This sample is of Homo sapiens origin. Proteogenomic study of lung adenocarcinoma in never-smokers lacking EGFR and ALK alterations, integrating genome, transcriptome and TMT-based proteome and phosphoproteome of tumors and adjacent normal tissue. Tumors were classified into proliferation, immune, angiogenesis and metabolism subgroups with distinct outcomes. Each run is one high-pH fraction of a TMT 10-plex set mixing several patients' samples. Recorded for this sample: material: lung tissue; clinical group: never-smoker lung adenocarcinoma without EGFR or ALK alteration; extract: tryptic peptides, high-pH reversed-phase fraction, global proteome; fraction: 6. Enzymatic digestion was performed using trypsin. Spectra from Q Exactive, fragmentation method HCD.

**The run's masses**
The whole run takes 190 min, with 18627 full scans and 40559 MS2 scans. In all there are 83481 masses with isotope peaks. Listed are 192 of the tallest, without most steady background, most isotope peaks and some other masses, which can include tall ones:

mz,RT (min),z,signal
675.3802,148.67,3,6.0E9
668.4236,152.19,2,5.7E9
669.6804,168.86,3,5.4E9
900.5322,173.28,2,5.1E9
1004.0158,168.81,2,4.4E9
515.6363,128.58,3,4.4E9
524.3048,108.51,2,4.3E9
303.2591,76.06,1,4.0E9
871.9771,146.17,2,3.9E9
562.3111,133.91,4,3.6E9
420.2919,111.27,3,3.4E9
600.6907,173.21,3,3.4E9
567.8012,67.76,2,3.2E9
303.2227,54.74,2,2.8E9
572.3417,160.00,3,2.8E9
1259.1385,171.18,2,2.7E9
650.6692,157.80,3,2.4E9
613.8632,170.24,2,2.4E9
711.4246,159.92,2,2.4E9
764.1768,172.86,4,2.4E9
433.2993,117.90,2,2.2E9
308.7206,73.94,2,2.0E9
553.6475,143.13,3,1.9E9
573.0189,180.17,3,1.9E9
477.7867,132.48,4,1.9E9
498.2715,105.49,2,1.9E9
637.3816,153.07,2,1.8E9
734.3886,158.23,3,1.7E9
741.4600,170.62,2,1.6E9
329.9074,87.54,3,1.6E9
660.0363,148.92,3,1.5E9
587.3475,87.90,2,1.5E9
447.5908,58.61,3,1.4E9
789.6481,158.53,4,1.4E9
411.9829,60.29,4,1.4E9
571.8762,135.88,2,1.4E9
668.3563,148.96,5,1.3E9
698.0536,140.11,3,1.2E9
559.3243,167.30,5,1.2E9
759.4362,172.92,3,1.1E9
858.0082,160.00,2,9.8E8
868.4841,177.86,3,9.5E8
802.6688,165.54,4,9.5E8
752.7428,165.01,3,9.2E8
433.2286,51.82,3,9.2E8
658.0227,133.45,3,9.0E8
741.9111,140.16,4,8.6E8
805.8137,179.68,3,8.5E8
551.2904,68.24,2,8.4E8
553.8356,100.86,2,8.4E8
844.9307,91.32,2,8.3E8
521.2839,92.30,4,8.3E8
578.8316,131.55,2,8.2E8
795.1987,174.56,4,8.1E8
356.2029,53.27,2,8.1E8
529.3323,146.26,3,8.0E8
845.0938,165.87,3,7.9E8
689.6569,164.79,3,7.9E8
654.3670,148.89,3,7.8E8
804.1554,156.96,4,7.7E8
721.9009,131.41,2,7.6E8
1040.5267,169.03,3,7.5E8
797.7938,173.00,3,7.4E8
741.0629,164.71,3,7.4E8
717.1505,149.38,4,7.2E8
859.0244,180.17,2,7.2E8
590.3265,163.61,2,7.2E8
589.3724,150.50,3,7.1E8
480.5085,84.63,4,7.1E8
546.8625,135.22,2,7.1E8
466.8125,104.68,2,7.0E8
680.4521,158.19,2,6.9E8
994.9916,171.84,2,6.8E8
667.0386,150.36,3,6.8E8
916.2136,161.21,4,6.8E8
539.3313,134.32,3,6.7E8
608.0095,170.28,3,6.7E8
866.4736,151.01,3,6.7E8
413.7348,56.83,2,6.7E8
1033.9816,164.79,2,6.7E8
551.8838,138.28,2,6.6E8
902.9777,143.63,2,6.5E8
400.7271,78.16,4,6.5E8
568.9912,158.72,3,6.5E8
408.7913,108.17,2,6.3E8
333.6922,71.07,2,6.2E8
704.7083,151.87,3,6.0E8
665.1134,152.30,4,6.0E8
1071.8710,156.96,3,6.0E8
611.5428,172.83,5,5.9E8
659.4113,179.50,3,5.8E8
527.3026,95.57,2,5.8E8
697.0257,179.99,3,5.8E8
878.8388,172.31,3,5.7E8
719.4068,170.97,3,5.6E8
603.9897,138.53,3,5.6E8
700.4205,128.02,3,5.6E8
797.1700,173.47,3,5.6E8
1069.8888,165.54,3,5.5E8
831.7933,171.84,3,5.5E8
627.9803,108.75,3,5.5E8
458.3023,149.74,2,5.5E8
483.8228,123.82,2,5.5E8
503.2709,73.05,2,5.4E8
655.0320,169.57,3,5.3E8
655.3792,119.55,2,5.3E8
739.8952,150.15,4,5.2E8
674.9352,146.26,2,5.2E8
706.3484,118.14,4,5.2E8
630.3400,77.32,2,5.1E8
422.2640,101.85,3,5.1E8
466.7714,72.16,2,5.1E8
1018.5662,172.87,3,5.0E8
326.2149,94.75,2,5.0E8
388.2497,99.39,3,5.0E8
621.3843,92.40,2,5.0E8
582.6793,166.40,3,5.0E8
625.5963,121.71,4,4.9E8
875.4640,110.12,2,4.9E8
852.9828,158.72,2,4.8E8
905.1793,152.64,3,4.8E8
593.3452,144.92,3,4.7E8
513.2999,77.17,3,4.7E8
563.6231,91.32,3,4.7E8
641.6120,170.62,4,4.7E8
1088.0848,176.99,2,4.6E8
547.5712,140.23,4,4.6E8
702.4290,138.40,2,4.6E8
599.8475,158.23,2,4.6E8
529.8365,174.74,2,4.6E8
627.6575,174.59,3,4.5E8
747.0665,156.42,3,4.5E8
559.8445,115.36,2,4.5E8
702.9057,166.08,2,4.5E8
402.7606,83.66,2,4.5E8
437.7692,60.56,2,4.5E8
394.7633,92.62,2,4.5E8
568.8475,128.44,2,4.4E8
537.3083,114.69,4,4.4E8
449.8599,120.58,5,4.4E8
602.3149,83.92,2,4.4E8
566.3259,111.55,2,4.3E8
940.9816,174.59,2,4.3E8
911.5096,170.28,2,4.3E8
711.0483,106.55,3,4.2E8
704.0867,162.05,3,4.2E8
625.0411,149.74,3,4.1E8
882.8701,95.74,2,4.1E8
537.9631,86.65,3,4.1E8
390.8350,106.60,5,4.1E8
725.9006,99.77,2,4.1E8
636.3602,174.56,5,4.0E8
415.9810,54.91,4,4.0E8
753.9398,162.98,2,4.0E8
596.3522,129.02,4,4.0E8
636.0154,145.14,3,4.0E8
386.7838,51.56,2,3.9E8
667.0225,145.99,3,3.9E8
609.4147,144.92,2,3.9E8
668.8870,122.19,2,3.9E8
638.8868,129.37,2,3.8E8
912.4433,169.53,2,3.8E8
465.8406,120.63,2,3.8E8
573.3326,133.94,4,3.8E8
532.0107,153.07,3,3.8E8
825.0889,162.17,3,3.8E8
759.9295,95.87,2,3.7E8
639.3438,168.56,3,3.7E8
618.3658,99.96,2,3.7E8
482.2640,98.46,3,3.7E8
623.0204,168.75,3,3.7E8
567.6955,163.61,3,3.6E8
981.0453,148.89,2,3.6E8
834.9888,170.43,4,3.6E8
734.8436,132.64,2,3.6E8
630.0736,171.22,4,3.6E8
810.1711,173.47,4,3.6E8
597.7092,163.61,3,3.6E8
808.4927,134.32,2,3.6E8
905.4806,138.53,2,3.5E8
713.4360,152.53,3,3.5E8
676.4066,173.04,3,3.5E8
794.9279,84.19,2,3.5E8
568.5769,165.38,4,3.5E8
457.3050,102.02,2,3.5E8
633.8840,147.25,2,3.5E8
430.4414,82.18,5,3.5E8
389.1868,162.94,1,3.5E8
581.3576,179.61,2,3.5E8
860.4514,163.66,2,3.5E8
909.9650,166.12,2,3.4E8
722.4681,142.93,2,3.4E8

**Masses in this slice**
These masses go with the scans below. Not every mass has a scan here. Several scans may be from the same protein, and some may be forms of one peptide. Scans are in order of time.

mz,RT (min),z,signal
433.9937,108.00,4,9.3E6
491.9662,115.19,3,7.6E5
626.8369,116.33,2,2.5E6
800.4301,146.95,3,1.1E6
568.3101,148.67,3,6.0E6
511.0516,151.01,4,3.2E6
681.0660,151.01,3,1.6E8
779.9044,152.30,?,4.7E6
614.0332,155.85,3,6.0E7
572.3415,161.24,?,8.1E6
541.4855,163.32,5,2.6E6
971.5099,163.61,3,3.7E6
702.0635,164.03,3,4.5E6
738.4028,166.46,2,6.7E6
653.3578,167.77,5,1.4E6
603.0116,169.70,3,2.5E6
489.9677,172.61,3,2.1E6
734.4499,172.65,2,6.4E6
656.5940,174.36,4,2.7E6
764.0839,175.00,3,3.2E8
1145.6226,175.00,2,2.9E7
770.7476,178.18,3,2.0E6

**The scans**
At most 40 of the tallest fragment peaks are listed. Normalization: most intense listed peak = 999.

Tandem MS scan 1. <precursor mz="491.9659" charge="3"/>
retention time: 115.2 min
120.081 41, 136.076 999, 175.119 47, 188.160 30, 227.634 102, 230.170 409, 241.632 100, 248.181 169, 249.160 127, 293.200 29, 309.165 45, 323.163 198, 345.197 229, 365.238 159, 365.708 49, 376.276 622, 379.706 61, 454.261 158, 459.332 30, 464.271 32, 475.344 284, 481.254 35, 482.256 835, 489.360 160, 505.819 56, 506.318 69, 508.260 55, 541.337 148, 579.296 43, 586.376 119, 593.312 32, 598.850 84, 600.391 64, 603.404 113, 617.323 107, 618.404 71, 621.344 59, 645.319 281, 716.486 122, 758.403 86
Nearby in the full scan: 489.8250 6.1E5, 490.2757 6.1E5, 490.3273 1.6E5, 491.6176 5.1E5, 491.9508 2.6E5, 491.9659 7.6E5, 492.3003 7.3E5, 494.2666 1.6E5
Peaks accounted for:
376.276	y1
475.344	y2
603.404	y3
716.486	y4
345.197	b1
482.256	b2
241.632	b2²⁺
645.319	b3
323.163	b3²⁺
758.403	b4
379.706	b4²⁺
586.376	y3-NH3
454.261	a2
617.323	a3
136.076	imm Y
230.170	tag ion
Sequences that fit:
1. (+229.16)-DHYLLQVK(+229.16) (99%)

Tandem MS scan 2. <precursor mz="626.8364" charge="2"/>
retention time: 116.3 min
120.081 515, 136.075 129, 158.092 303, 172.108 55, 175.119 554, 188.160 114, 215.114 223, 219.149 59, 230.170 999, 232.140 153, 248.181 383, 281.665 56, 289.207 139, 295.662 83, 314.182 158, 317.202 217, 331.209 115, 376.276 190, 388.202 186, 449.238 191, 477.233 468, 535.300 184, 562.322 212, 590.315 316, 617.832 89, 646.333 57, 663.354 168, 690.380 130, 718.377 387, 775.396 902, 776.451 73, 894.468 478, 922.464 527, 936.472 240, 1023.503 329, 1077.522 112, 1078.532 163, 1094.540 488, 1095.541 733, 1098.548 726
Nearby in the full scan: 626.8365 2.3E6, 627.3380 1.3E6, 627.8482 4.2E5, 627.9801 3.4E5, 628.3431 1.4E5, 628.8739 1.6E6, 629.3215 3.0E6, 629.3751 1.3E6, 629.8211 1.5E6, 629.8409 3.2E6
Peaks accounted for:
175.119	y1
232.140	y2
331.209	y3
535.300	y5
663.354	y6
936.472	y8
317.202	b1
477.233	b2
590.315	b3
718.377	b4
775.396	b5
922.464	b6
158.092	y1-NH3
215.114	y2-NH3
314.182	y3-NH3
646.333	y6-NH3
289.207	a1
449.238	a2
562.322	a3
690.380	a4
894.468	a6
617.832	p-H2O²⁺
120.081	imm F
230.170	tag ion
Sequences that fit:
1. (+229.16)-SC(+57.02)LQGFVGR (99%)

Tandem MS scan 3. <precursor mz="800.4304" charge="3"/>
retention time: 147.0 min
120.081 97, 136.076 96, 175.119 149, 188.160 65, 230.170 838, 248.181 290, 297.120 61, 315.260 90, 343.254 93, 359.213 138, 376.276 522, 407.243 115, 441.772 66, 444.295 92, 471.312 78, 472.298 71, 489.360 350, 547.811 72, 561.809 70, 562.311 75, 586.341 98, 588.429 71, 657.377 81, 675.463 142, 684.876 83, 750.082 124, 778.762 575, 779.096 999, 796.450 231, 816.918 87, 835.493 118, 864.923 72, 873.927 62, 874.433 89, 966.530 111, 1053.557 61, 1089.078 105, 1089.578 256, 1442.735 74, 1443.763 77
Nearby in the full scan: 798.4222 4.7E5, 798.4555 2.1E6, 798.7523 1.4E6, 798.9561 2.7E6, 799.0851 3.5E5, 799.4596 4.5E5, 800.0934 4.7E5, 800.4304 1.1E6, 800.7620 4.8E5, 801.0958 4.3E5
Peaks accounted for:
376.276	y1
489.360	y2
588.429	y3
675.463	y4
835.493	y5
966.530	y6
359.213	b1
472.298	b2
586.341	b3
657.377	b4
407.243	b5²⁺
796.450	b5-NH3
778.762	p-CH4SO³⁺
120.081	imm F
230.170	tag ion
779.096	p-CH4SO³⁺+i
Sequences that fit:
1. (+229.16)-ELNARPM(+15.99)EVFMC(+57.02)SVLK(+229.16) via the M+1 peak (85%)
2. (+229.16)-ELNARP(+15.99)MEVFMC(+57.02)SVLK(+229.16) via the M+1 peak (10%)
3. (+229.16)-ELNARPMEVFM(+15.99)C(+57.02)SVLK(+229.16) via the M+1 peak (5%)
The fragments leave the site open.

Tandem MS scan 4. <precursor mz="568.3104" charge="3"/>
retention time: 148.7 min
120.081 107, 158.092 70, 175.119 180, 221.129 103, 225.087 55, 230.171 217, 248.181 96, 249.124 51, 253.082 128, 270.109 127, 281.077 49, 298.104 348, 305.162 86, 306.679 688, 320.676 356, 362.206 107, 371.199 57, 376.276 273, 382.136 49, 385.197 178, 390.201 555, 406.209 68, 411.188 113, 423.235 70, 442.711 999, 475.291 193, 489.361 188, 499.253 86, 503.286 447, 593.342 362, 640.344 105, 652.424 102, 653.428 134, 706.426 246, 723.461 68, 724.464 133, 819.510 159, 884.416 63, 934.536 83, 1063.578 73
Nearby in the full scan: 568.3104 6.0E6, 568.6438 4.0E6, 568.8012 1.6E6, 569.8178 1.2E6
Peaks accounted for:
175.119	y1
423.235	y3
593.342	y5
706.426	y6
819.510	y7
934.536	y8
1063.578	y9
390.201	b1
503.286	b2
640.344	b3
320.676	b3²⁺
385.197	b4²⁺
884.416	b5
442.711	b5²⁺
499.253	b6²⁺
158.092	y1-NH3
305.162	y2-NH3
406.209	y3-NH3
362.206	a1
475.291	a2
221.129	int. TF-CO
249.124	int. TF
382.136	int. HED
120.081	imm F
230.171	tag ion
Sequences that fit:
1. (+229.16)-C(+57.02)IHEDLLGLTFR (99%)

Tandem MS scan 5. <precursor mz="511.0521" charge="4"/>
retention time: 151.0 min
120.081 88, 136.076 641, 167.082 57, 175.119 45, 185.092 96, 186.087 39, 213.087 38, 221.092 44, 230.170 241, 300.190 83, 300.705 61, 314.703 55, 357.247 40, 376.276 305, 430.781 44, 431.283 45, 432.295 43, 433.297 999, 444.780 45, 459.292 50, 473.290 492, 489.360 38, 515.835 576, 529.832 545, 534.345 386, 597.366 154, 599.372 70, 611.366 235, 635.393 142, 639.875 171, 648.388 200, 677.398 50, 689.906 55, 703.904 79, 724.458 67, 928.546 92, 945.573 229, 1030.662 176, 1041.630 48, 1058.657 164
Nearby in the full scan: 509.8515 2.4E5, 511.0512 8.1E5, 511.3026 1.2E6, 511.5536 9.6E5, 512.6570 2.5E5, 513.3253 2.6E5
Peaks accounted for:
376.276	y1
433.297	y2
534.345	y3
635.393	y4
314.703	b3²⁺
444.780	b5²⁺
945.573	b6
473.290	b6²⁺
1058.657	b7
529.832	b7²⁺
611.366	b8²⁺
639.875	b9²⁺
703.904	b10²⁺
724.458	b4-NH3
928.546	b6-NH3
1041.630	b7-NH3
1030.662	a7
186.087	int. GQ
221.092	int. YG
120.081	imm F
136.076	imm Y
230.170	tag ion
Sequences that fit:
1. (+229.16)-LREIFGLYGQTTGK(+229.16) (99%)

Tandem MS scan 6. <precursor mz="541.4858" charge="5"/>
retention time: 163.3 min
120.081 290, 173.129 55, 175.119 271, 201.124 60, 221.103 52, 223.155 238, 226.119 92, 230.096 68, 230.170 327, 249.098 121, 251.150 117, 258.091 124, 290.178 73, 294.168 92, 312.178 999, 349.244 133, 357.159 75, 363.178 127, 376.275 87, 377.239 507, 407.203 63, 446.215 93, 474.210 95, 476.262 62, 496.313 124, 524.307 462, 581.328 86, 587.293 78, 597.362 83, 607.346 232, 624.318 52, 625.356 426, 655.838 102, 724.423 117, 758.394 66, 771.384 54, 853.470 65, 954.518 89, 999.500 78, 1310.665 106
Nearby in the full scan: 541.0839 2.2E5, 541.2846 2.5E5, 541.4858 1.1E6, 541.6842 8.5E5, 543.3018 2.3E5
Peaks accounted for:
175.119	y1
312.178	y2
758.394	y6
377.239	b1
524.307	b2
625.356	b3
724.423	b4
853.470	b5
294.168	y2-H2O
954.518	y8-CH4SO
1310.665	y11-CH4SO
607.346	b3-H2O
349.244	a1
496.313	a2
597.362	a3
173.129	int. TV-CO
201.124	int. TV
223.155	int. HI-CO
226.119	int. PQ
230.096	int. PC(+57.02)-CO
251.150	int. HI
258.091	int. PC(+57.02)
357.159	int. PC(+57.02)V
363.178	int. PQH
476.262	int. PQHI
120.081	imm F
230.170	tag ion
Sequences that fit:
1. (+229.16)-FFTVEPQHIPC(+57.02)VLM(+15.99)AFLDHR via the M+1 peak (75%)
2. something unlisted (25%)

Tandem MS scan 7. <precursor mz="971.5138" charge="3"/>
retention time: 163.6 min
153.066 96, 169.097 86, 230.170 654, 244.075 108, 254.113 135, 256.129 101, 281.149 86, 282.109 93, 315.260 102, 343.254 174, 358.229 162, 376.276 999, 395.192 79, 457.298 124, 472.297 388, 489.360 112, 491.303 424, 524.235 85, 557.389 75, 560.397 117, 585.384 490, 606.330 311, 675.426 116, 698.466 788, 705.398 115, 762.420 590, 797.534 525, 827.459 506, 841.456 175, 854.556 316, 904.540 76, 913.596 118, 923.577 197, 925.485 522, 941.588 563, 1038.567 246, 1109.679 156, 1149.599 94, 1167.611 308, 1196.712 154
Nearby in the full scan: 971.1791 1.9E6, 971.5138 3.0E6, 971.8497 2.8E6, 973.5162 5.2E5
Peaks accounted for:
376.276	y1
491.303	y2
606.330	y3
705.398	y4
762.420	y5
925.485	y6
1038.567	y7
1167.611	y8
343.254	b1
472.297	b2
585.384	b3
698.466	b4
797.534	b5
854.556	b6
941.588	b7
1109.679	b9
1196.712	b10
1149.599	y8-H2O
923.577	b7-H2O
315.260	a1
557.389	a3
913.596	a7
169.097	int. PA
256.129	int. SPA
230.170	tag ion
Sequences that fit:
1. (+229.16)-LELLVGSPASC(+57.02)M(+15.99)ELELYGVDDK(+229.16) (90%)

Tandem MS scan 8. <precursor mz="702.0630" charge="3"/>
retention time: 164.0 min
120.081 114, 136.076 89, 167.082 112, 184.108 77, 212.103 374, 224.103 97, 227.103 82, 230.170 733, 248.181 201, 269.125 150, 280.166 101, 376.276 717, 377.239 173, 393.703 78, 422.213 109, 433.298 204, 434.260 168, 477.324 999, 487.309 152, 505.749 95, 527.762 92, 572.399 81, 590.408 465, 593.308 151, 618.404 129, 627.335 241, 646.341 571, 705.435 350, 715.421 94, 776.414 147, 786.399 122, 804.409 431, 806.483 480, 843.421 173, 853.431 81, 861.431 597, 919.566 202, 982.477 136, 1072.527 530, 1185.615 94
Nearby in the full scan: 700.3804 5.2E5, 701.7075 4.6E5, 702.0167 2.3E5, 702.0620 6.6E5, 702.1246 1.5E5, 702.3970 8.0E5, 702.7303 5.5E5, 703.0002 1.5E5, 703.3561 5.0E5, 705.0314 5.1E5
Peaks accounted for:
376.276	y1
477.324	y2
590.408	y3
705.435	y4
806.483	y5
919.566	y6
377.239	b1
434.260	b2
646.341	b4
804.409	b6
861.431	b7
1072.527	b9
1185.615	b10
572.399	y3-H2O
786.399	b6-H2O
843.421	b7-H2O
776.414	a6
184.108	int. PN-CO
212.103	int. PN
269.125	int. GPN
120.081	imm F
230.170	tag ion
Sequences that fit:
1. (+229.16)-FGPDGTGPNILTDITK(+229.16) (99%)

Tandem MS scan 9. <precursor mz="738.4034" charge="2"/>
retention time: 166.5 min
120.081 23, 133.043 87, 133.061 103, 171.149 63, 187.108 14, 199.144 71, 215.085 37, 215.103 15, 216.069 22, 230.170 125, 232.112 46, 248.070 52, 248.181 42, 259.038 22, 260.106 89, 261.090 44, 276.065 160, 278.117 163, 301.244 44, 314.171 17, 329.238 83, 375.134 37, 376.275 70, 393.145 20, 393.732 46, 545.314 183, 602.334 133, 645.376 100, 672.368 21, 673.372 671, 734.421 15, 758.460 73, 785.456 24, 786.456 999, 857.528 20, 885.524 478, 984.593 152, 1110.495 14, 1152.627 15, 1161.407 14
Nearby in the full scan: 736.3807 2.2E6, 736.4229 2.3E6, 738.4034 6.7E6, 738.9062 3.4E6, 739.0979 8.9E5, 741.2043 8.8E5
Peaks accounted for:
278.117	y2
393.145	y3
329.238	b1
545.314	b3
602.334	b4
673.372	b5
786.456	b6
885.524	b7
984.593	b8
260.106	y2-H2O
375.134	y3-H2O
301.244	a1
645.376	a5
758.460	a6
857.528	a7
171.149	int. VV-CO
187.108	int. VD-CO
199.144	int. VV
215.103	int. VD
248.070	int. DC(+57.02)-CO
276.065	int. DC(+57.02)
314.171	int. VVD
133.043	imm C(cam)
230.170	tag ion
Sequences that fit:
1. (+229.16)-VTDGALVVVDC(+57.02)V (99%)

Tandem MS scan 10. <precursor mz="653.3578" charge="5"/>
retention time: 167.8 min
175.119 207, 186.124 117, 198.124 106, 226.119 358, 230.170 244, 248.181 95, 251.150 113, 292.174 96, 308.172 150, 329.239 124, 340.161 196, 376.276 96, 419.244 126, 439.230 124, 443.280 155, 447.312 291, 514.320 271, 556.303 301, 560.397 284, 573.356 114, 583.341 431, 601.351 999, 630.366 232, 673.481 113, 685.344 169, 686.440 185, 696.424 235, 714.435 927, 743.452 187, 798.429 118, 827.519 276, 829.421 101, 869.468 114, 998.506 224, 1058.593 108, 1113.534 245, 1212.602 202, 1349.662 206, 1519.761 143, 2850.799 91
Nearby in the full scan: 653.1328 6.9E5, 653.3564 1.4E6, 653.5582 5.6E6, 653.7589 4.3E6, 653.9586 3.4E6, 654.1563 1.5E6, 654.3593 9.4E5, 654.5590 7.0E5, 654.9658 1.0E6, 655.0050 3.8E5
Peaks accounted for:
175.119	y1
419.244	y3
556.303	y4
685.344	y5
798.429	y6
869.468	y7
998.506	y8
1113.534	y9
1212.602	y10
1349.662	y11
1519.761	y13
329.239	b1
443.280	b2
514.320	b3
601.351	b4
714.435	b5
827.519	b6
583.341	b4-H2O
696.424	b5-H2O
573.356	a4
686.440	a5
198.124	int. PQ-CO
226.119	int. PQ
251.150	int. LH
308.172	int. LHG
340.161	int. PQN
439.230	int. PQNV
230.170	tag ion
Sequences that fit:
1. (+229.16)-VNASLLPQNVLDLHGLHVDEALEHLMR (99%)

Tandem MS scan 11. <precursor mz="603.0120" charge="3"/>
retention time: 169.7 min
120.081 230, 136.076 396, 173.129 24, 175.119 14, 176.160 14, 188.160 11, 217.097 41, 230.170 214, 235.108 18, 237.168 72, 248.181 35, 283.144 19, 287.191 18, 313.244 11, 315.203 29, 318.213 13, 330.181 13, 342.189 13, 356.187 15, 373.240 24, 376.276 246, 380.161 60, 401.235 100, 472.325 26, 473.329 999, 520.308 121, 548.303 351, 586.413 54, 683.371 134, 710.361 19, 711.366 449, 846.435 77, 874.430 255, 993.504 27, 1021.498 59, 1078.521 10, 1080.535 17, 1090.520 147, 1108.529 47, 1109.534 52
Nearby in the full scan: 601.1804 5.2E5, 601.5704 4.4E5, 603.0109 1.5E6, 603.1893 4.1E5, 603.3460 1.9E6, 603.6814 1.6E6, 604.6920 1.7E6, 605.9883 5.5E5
Peaks accounted for:
376.276	y1
473.329	y2
237.168	y2²⁺
586.413	y3
287.191	b1
401.235	b2
548.303	b3
711.366	b4
874.430	b5
1021.498	b6
1108.529	b7
1090.520	b7-H2O
373.240	a2
520.308	a3
683.371	a4
846.435	a5
993.504	a6
1080.535	a7
217.097	int. FS-H2O
235.108	int. FS
120.081	imm F
136.076	imm Y
230.170	tag ion
1109.534	b7+i
Sequences that fit:
1. (+229.16)-GNFYYFSLIPK(+229.16) (99%)

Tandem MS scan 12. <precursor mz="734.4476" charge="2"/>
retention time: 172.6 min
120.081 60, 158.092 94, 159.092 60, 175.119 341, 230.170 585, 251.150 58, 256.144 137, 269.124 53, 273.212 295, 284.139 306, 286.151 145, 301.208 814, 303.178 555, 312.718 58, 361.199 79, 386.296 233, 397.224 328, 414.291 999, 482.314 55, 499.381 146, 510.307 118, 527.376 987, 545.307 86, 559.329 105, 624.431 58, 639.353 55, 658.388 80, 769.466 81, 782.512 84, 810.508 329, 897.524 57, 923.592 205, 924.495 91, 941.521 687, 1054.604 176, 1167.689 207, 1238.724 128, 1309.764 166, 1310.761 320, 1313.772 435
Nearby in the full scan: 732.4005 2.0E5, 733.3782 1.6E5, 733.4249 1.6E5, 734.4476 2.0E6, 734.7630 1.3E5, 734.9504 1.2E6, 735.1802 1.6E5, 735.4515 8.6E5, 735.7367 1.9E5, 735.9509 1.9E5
Peaks accounted for:
175.119	y1
303.178	y2
545.307	y4
658.388	y5
941.521	y7
1054.604	y8
1167.689	y9
301.208	b1
414.291	b2
527.376	b3
624.431	b4
810.508	b5
923.592	b6
158.092	y1-NH3
286.151	y2-NH3
924.495	y7-NH3
273.212	a1
386.296	a2
499.381	a3
782.512	a5
256.144	int. PW-CO
284.139	int. PW
397.224	int. LPW
510.307	int. LLPW
639.353	int. PWLLE
159.092	imm W
230.170	tag ion
Sequences that fit:
1. (+229.16)-ALLPWLLEQR (99%)

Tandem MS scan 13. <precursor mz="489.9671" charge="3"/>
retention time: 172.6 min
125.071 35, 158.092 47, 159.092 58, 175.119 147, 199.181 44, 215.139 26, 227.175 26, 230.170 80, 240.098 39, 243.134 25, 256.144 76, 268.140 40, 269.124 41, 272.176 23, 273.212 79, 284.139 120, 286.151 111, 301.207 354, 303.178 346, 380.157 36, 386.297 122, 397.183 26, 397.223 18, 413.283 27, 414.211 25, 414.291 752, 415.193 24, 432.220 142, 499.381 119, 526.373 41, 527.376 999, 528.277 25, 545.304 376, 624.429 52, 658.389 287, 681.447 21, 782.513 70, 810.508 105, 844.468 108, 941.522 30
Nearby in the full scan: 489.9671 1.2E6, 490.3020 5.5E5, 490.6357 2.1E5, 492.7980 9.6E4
Same neutral mass as scan 12, in a different charge state and at about the same time. Shared peaks include that scan's b3, b4, b5, y1, y2, y4, y5 and y7.
Peaks accounted for:
175.119	y1
303.178	y2
432.220	y3
545.304	y4
658.389	y5
844.468	y6
941.522	y7
301.207	b1
414.291	b2
527.376	b3
624.429	b4
810.508	b5
158.092	y1-NH3
286.151	y2-NH3
414.211	y3-H2O
415.193	y3-NH3
528.277	y4-NH3
273.212	a1
386.297	a2
499.381	a3
782.513	a5
199.181	int. LL-CO
215.139	int. LE-CO
227.175	int. LL
243.134	int. LE
256.144	int. PW-CO
284.139	int. PW
397.223	int. LPW
159.092	imm W
230.170	tag ion
Sequences that fit:
1. (+229.16)-ALLPWLLEQR (99%)

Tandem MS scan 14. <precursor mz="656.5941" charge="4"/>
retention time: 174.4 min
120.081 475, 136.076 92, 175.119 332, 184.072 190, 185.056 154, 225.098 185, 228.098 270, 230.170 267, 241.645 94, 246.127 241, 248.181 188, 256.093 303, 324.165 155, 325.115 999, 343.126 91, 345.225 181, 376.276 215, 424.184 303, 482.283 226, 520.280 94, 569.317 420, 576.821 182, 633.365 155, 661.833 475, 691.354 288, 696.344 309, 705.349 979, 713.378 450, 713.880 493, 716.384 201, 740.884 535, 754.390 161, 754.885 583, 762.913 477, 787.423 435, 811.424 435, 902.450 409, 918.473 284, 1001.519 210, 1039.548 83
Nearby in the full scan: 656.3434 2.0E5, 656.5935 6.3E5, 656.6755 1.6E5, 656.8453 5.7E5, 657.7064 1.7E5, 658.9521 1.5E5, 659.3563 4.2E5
Peaks accounted for:
175.119	y1
345.225	y3
482.283	y4
241.645	y4²⁺
569.317	y5
716.384	y6
787.423	y7
902.450	y8
1001.519	y9
661.833	b9²⁺
705.349	b10²⁺
754.885	b11²⁺
811.424	b12²⁺
918.473	b14²⁺
696.344	b10-H2O²⁺
225.098	int. SH
324.165	int. SHV
120.081	imm F
230.170	tag ion
Sequences that fit:
1. (+229.16)-GPEFTREFESVLVDAFSHVAR via the M+1 peak (99%)

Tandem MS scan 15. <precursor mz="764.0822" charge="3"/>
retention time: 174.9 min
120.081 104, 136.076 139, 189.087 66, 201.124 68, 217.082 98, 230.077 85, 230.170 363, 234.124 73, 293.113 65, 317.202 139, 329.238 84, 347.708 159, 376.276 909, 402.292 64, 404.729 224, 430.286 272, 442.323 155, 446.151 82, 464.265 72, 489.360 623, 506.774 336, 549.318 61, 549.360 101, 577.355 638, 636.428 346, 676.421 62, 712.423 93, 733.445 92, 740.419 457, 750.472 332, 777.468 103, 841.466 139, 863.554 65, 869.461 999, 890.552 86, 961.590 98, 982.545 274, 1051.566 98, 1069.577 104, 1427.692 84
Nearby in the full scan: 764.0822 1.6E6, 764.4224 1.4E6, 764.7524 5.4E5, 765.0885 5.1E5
Peaks accounted for:
376.276	y1
489.360	y2
636.428	y3
750.472	y4
863.554	y5
317.202	b1
430.286	b2
577.355	b3
740.419	b4
869.461	b5
982.545	b6
1069.577	b7
1427.692	b10
733.445	y4-NH3
1051.566	b7-H2O
402.292	a2
549.360	a3
712.423	a4
841.466	a5
189.087	int. SE-CO
201.124	int. LS
217.082	int. SE
230.077	int. ND
293.113	int. YE
446.151	int. SEND
120.081	imm F
136.076	imm Y
230.170	tag ion
Sequences that fit:
1. (+229.16)-SLFYELSENDLNFIK(+229.16) (99%)

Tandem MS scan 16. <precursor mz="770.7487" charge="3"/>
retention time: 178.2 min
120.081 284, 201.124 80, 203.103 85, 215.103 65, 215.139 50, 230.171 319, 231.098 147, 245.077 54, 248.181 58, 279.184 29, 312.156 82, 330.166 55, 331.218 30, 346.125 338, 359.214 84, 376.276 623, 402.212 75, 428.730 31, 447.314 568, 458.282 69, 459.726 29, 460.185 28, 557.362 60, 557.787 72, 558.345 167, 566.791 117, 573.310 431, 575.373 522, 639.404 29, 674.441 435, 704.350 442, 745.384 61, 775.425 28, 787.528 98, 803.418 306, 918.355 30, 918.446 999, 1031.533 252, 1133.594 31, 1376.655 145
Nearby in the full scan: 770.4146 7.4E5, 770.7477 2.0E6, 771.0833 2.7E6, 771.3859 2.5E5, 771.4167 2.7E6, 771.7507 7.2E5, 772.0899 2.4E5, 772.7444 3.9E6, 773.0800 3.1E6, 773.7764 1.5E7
Peaks accounted for:
376.276	y1
447.314	y2
575.373	y3
674.441	y4
787.528	y5
359.214	b1
458.282	b2
573.310	b3
704.350	b4
803.418	b5
918.446	b6
1031.533	b7
1376.655	b10
557.362	y3-H2O
558.345	y3-NH3
331.218	a1
775.425	a5
203.103	int. TE-CO
215.103	int. VD
215.139	int. IT
231.098	int. TE
245.077	int. ED
312.156	int. DIT-H2O
330.166	int. DIT
346.125	int. TED
120.081	imm F
230.171	tag ion
Sequences that fit:
1. (+229.16)-EVDMVDITEDFLVQAK(+229.16) (99%)

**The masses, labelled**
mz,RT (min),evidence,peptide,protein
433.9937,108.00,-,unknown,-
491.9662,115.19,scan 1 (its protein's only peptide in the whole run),(+229.16)-DHYLLQVK(+229.16),FAT1 (rests on one peptide)
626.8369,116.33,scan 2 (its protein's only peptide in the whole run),(+229.16)-SC(+57.02)LQGFVGR,CXorf38 (rests on one peptide)
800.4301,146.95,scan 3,(+229.16)-ELNARPM(+15.99)EVFMC(+57.02)SVLK(+229.16) via the M+1 peak (site uncertain),SAR1A
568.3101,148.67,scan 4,(+229.16)-C(+57.02)IHEDLLGLTFR,TRMT2A
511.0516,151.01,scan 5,(+229.16)-LREIFGLYGQTTGK(+229.16),SAR1A
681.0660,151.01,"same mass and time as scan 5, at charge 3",(+229.16)-LREIFGLYGQTTGK(+229.16),SAR1A
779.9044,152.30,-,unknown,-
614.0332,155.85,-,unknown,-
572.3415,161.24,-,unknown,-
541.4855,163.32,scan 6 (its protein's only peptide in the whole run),(+229.16)-FFTVEPQHIPC(+57.02)VLM(+15.99)AFLDHR via the M+1 peak (uncertain),"XPOT, if the peptide is right (rests on one peptide)"
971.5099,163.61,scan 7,(+229.16)-LELLVGSPASC(+57.02)M(+15.99)ELELYGVDDK(+229.16),TBCB
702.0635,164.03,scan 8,(+229.16)-FGPDGTGPNILTDITK(+229.16),EEF2
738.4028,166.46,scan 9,(+229.16)-VTDGALVVVDC(+57.02)V,EEF2
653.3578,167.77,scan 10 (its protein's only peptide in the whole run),(+229.16)-VNASLLPQNVLDLHGLHVDEALEHLMR,N4BP2 (rests on one peptide)
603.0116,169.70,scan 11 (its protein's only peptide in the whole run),(+229.16)-GNFYYFSLIPK(+229.16),CD207 (rests on one peptide)
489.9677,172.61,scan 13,(+229.16)-ALLPWLLEQR,TRMT2A
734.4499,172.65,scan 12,(+229.16)-ALLPWLLEQR,TRMT2A
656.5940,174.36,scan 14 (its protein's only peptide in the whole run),(+229.16)-GPEFTREFESVLVDAFSHVAR via the M+1 peak,RPRD1B (rests on one peptide)
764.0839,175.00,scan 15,(+229.16)-SLFYELSENDLNFIK(+229.16),EEF2
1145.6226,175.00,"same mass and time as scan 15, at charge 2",(+229.16)-SLFYELSENDLNFIK(+229.16),EEF2
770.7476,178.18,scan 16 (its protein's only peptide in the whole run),(+229.16)-EVDMVDITEDFLVQAK(+229.16),NTMT1 (rests on one peptide)

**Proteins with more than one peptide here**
- Scans 3 and 5: 2 peptides of Small COPII coat GTPase SAR1A (SAR1A, Q9NR31). These scans cover residues 147-160 and 167-182 of its 198 residues.
- Scans 4, 12 and 13: 2 peptides of tRNA (uracil-5-)-methyltransferase homolog A (TRMT2A, Q8IZ69). These scans cover residues 208-217 and 392-403 of its 625 residues.
- Scans 8, 9 and 15: 3 peptides of Elongation factor 2 (EEF2, P13639). These scans cover residues 76-90, 121-132 and 652-667 of its 858 residues.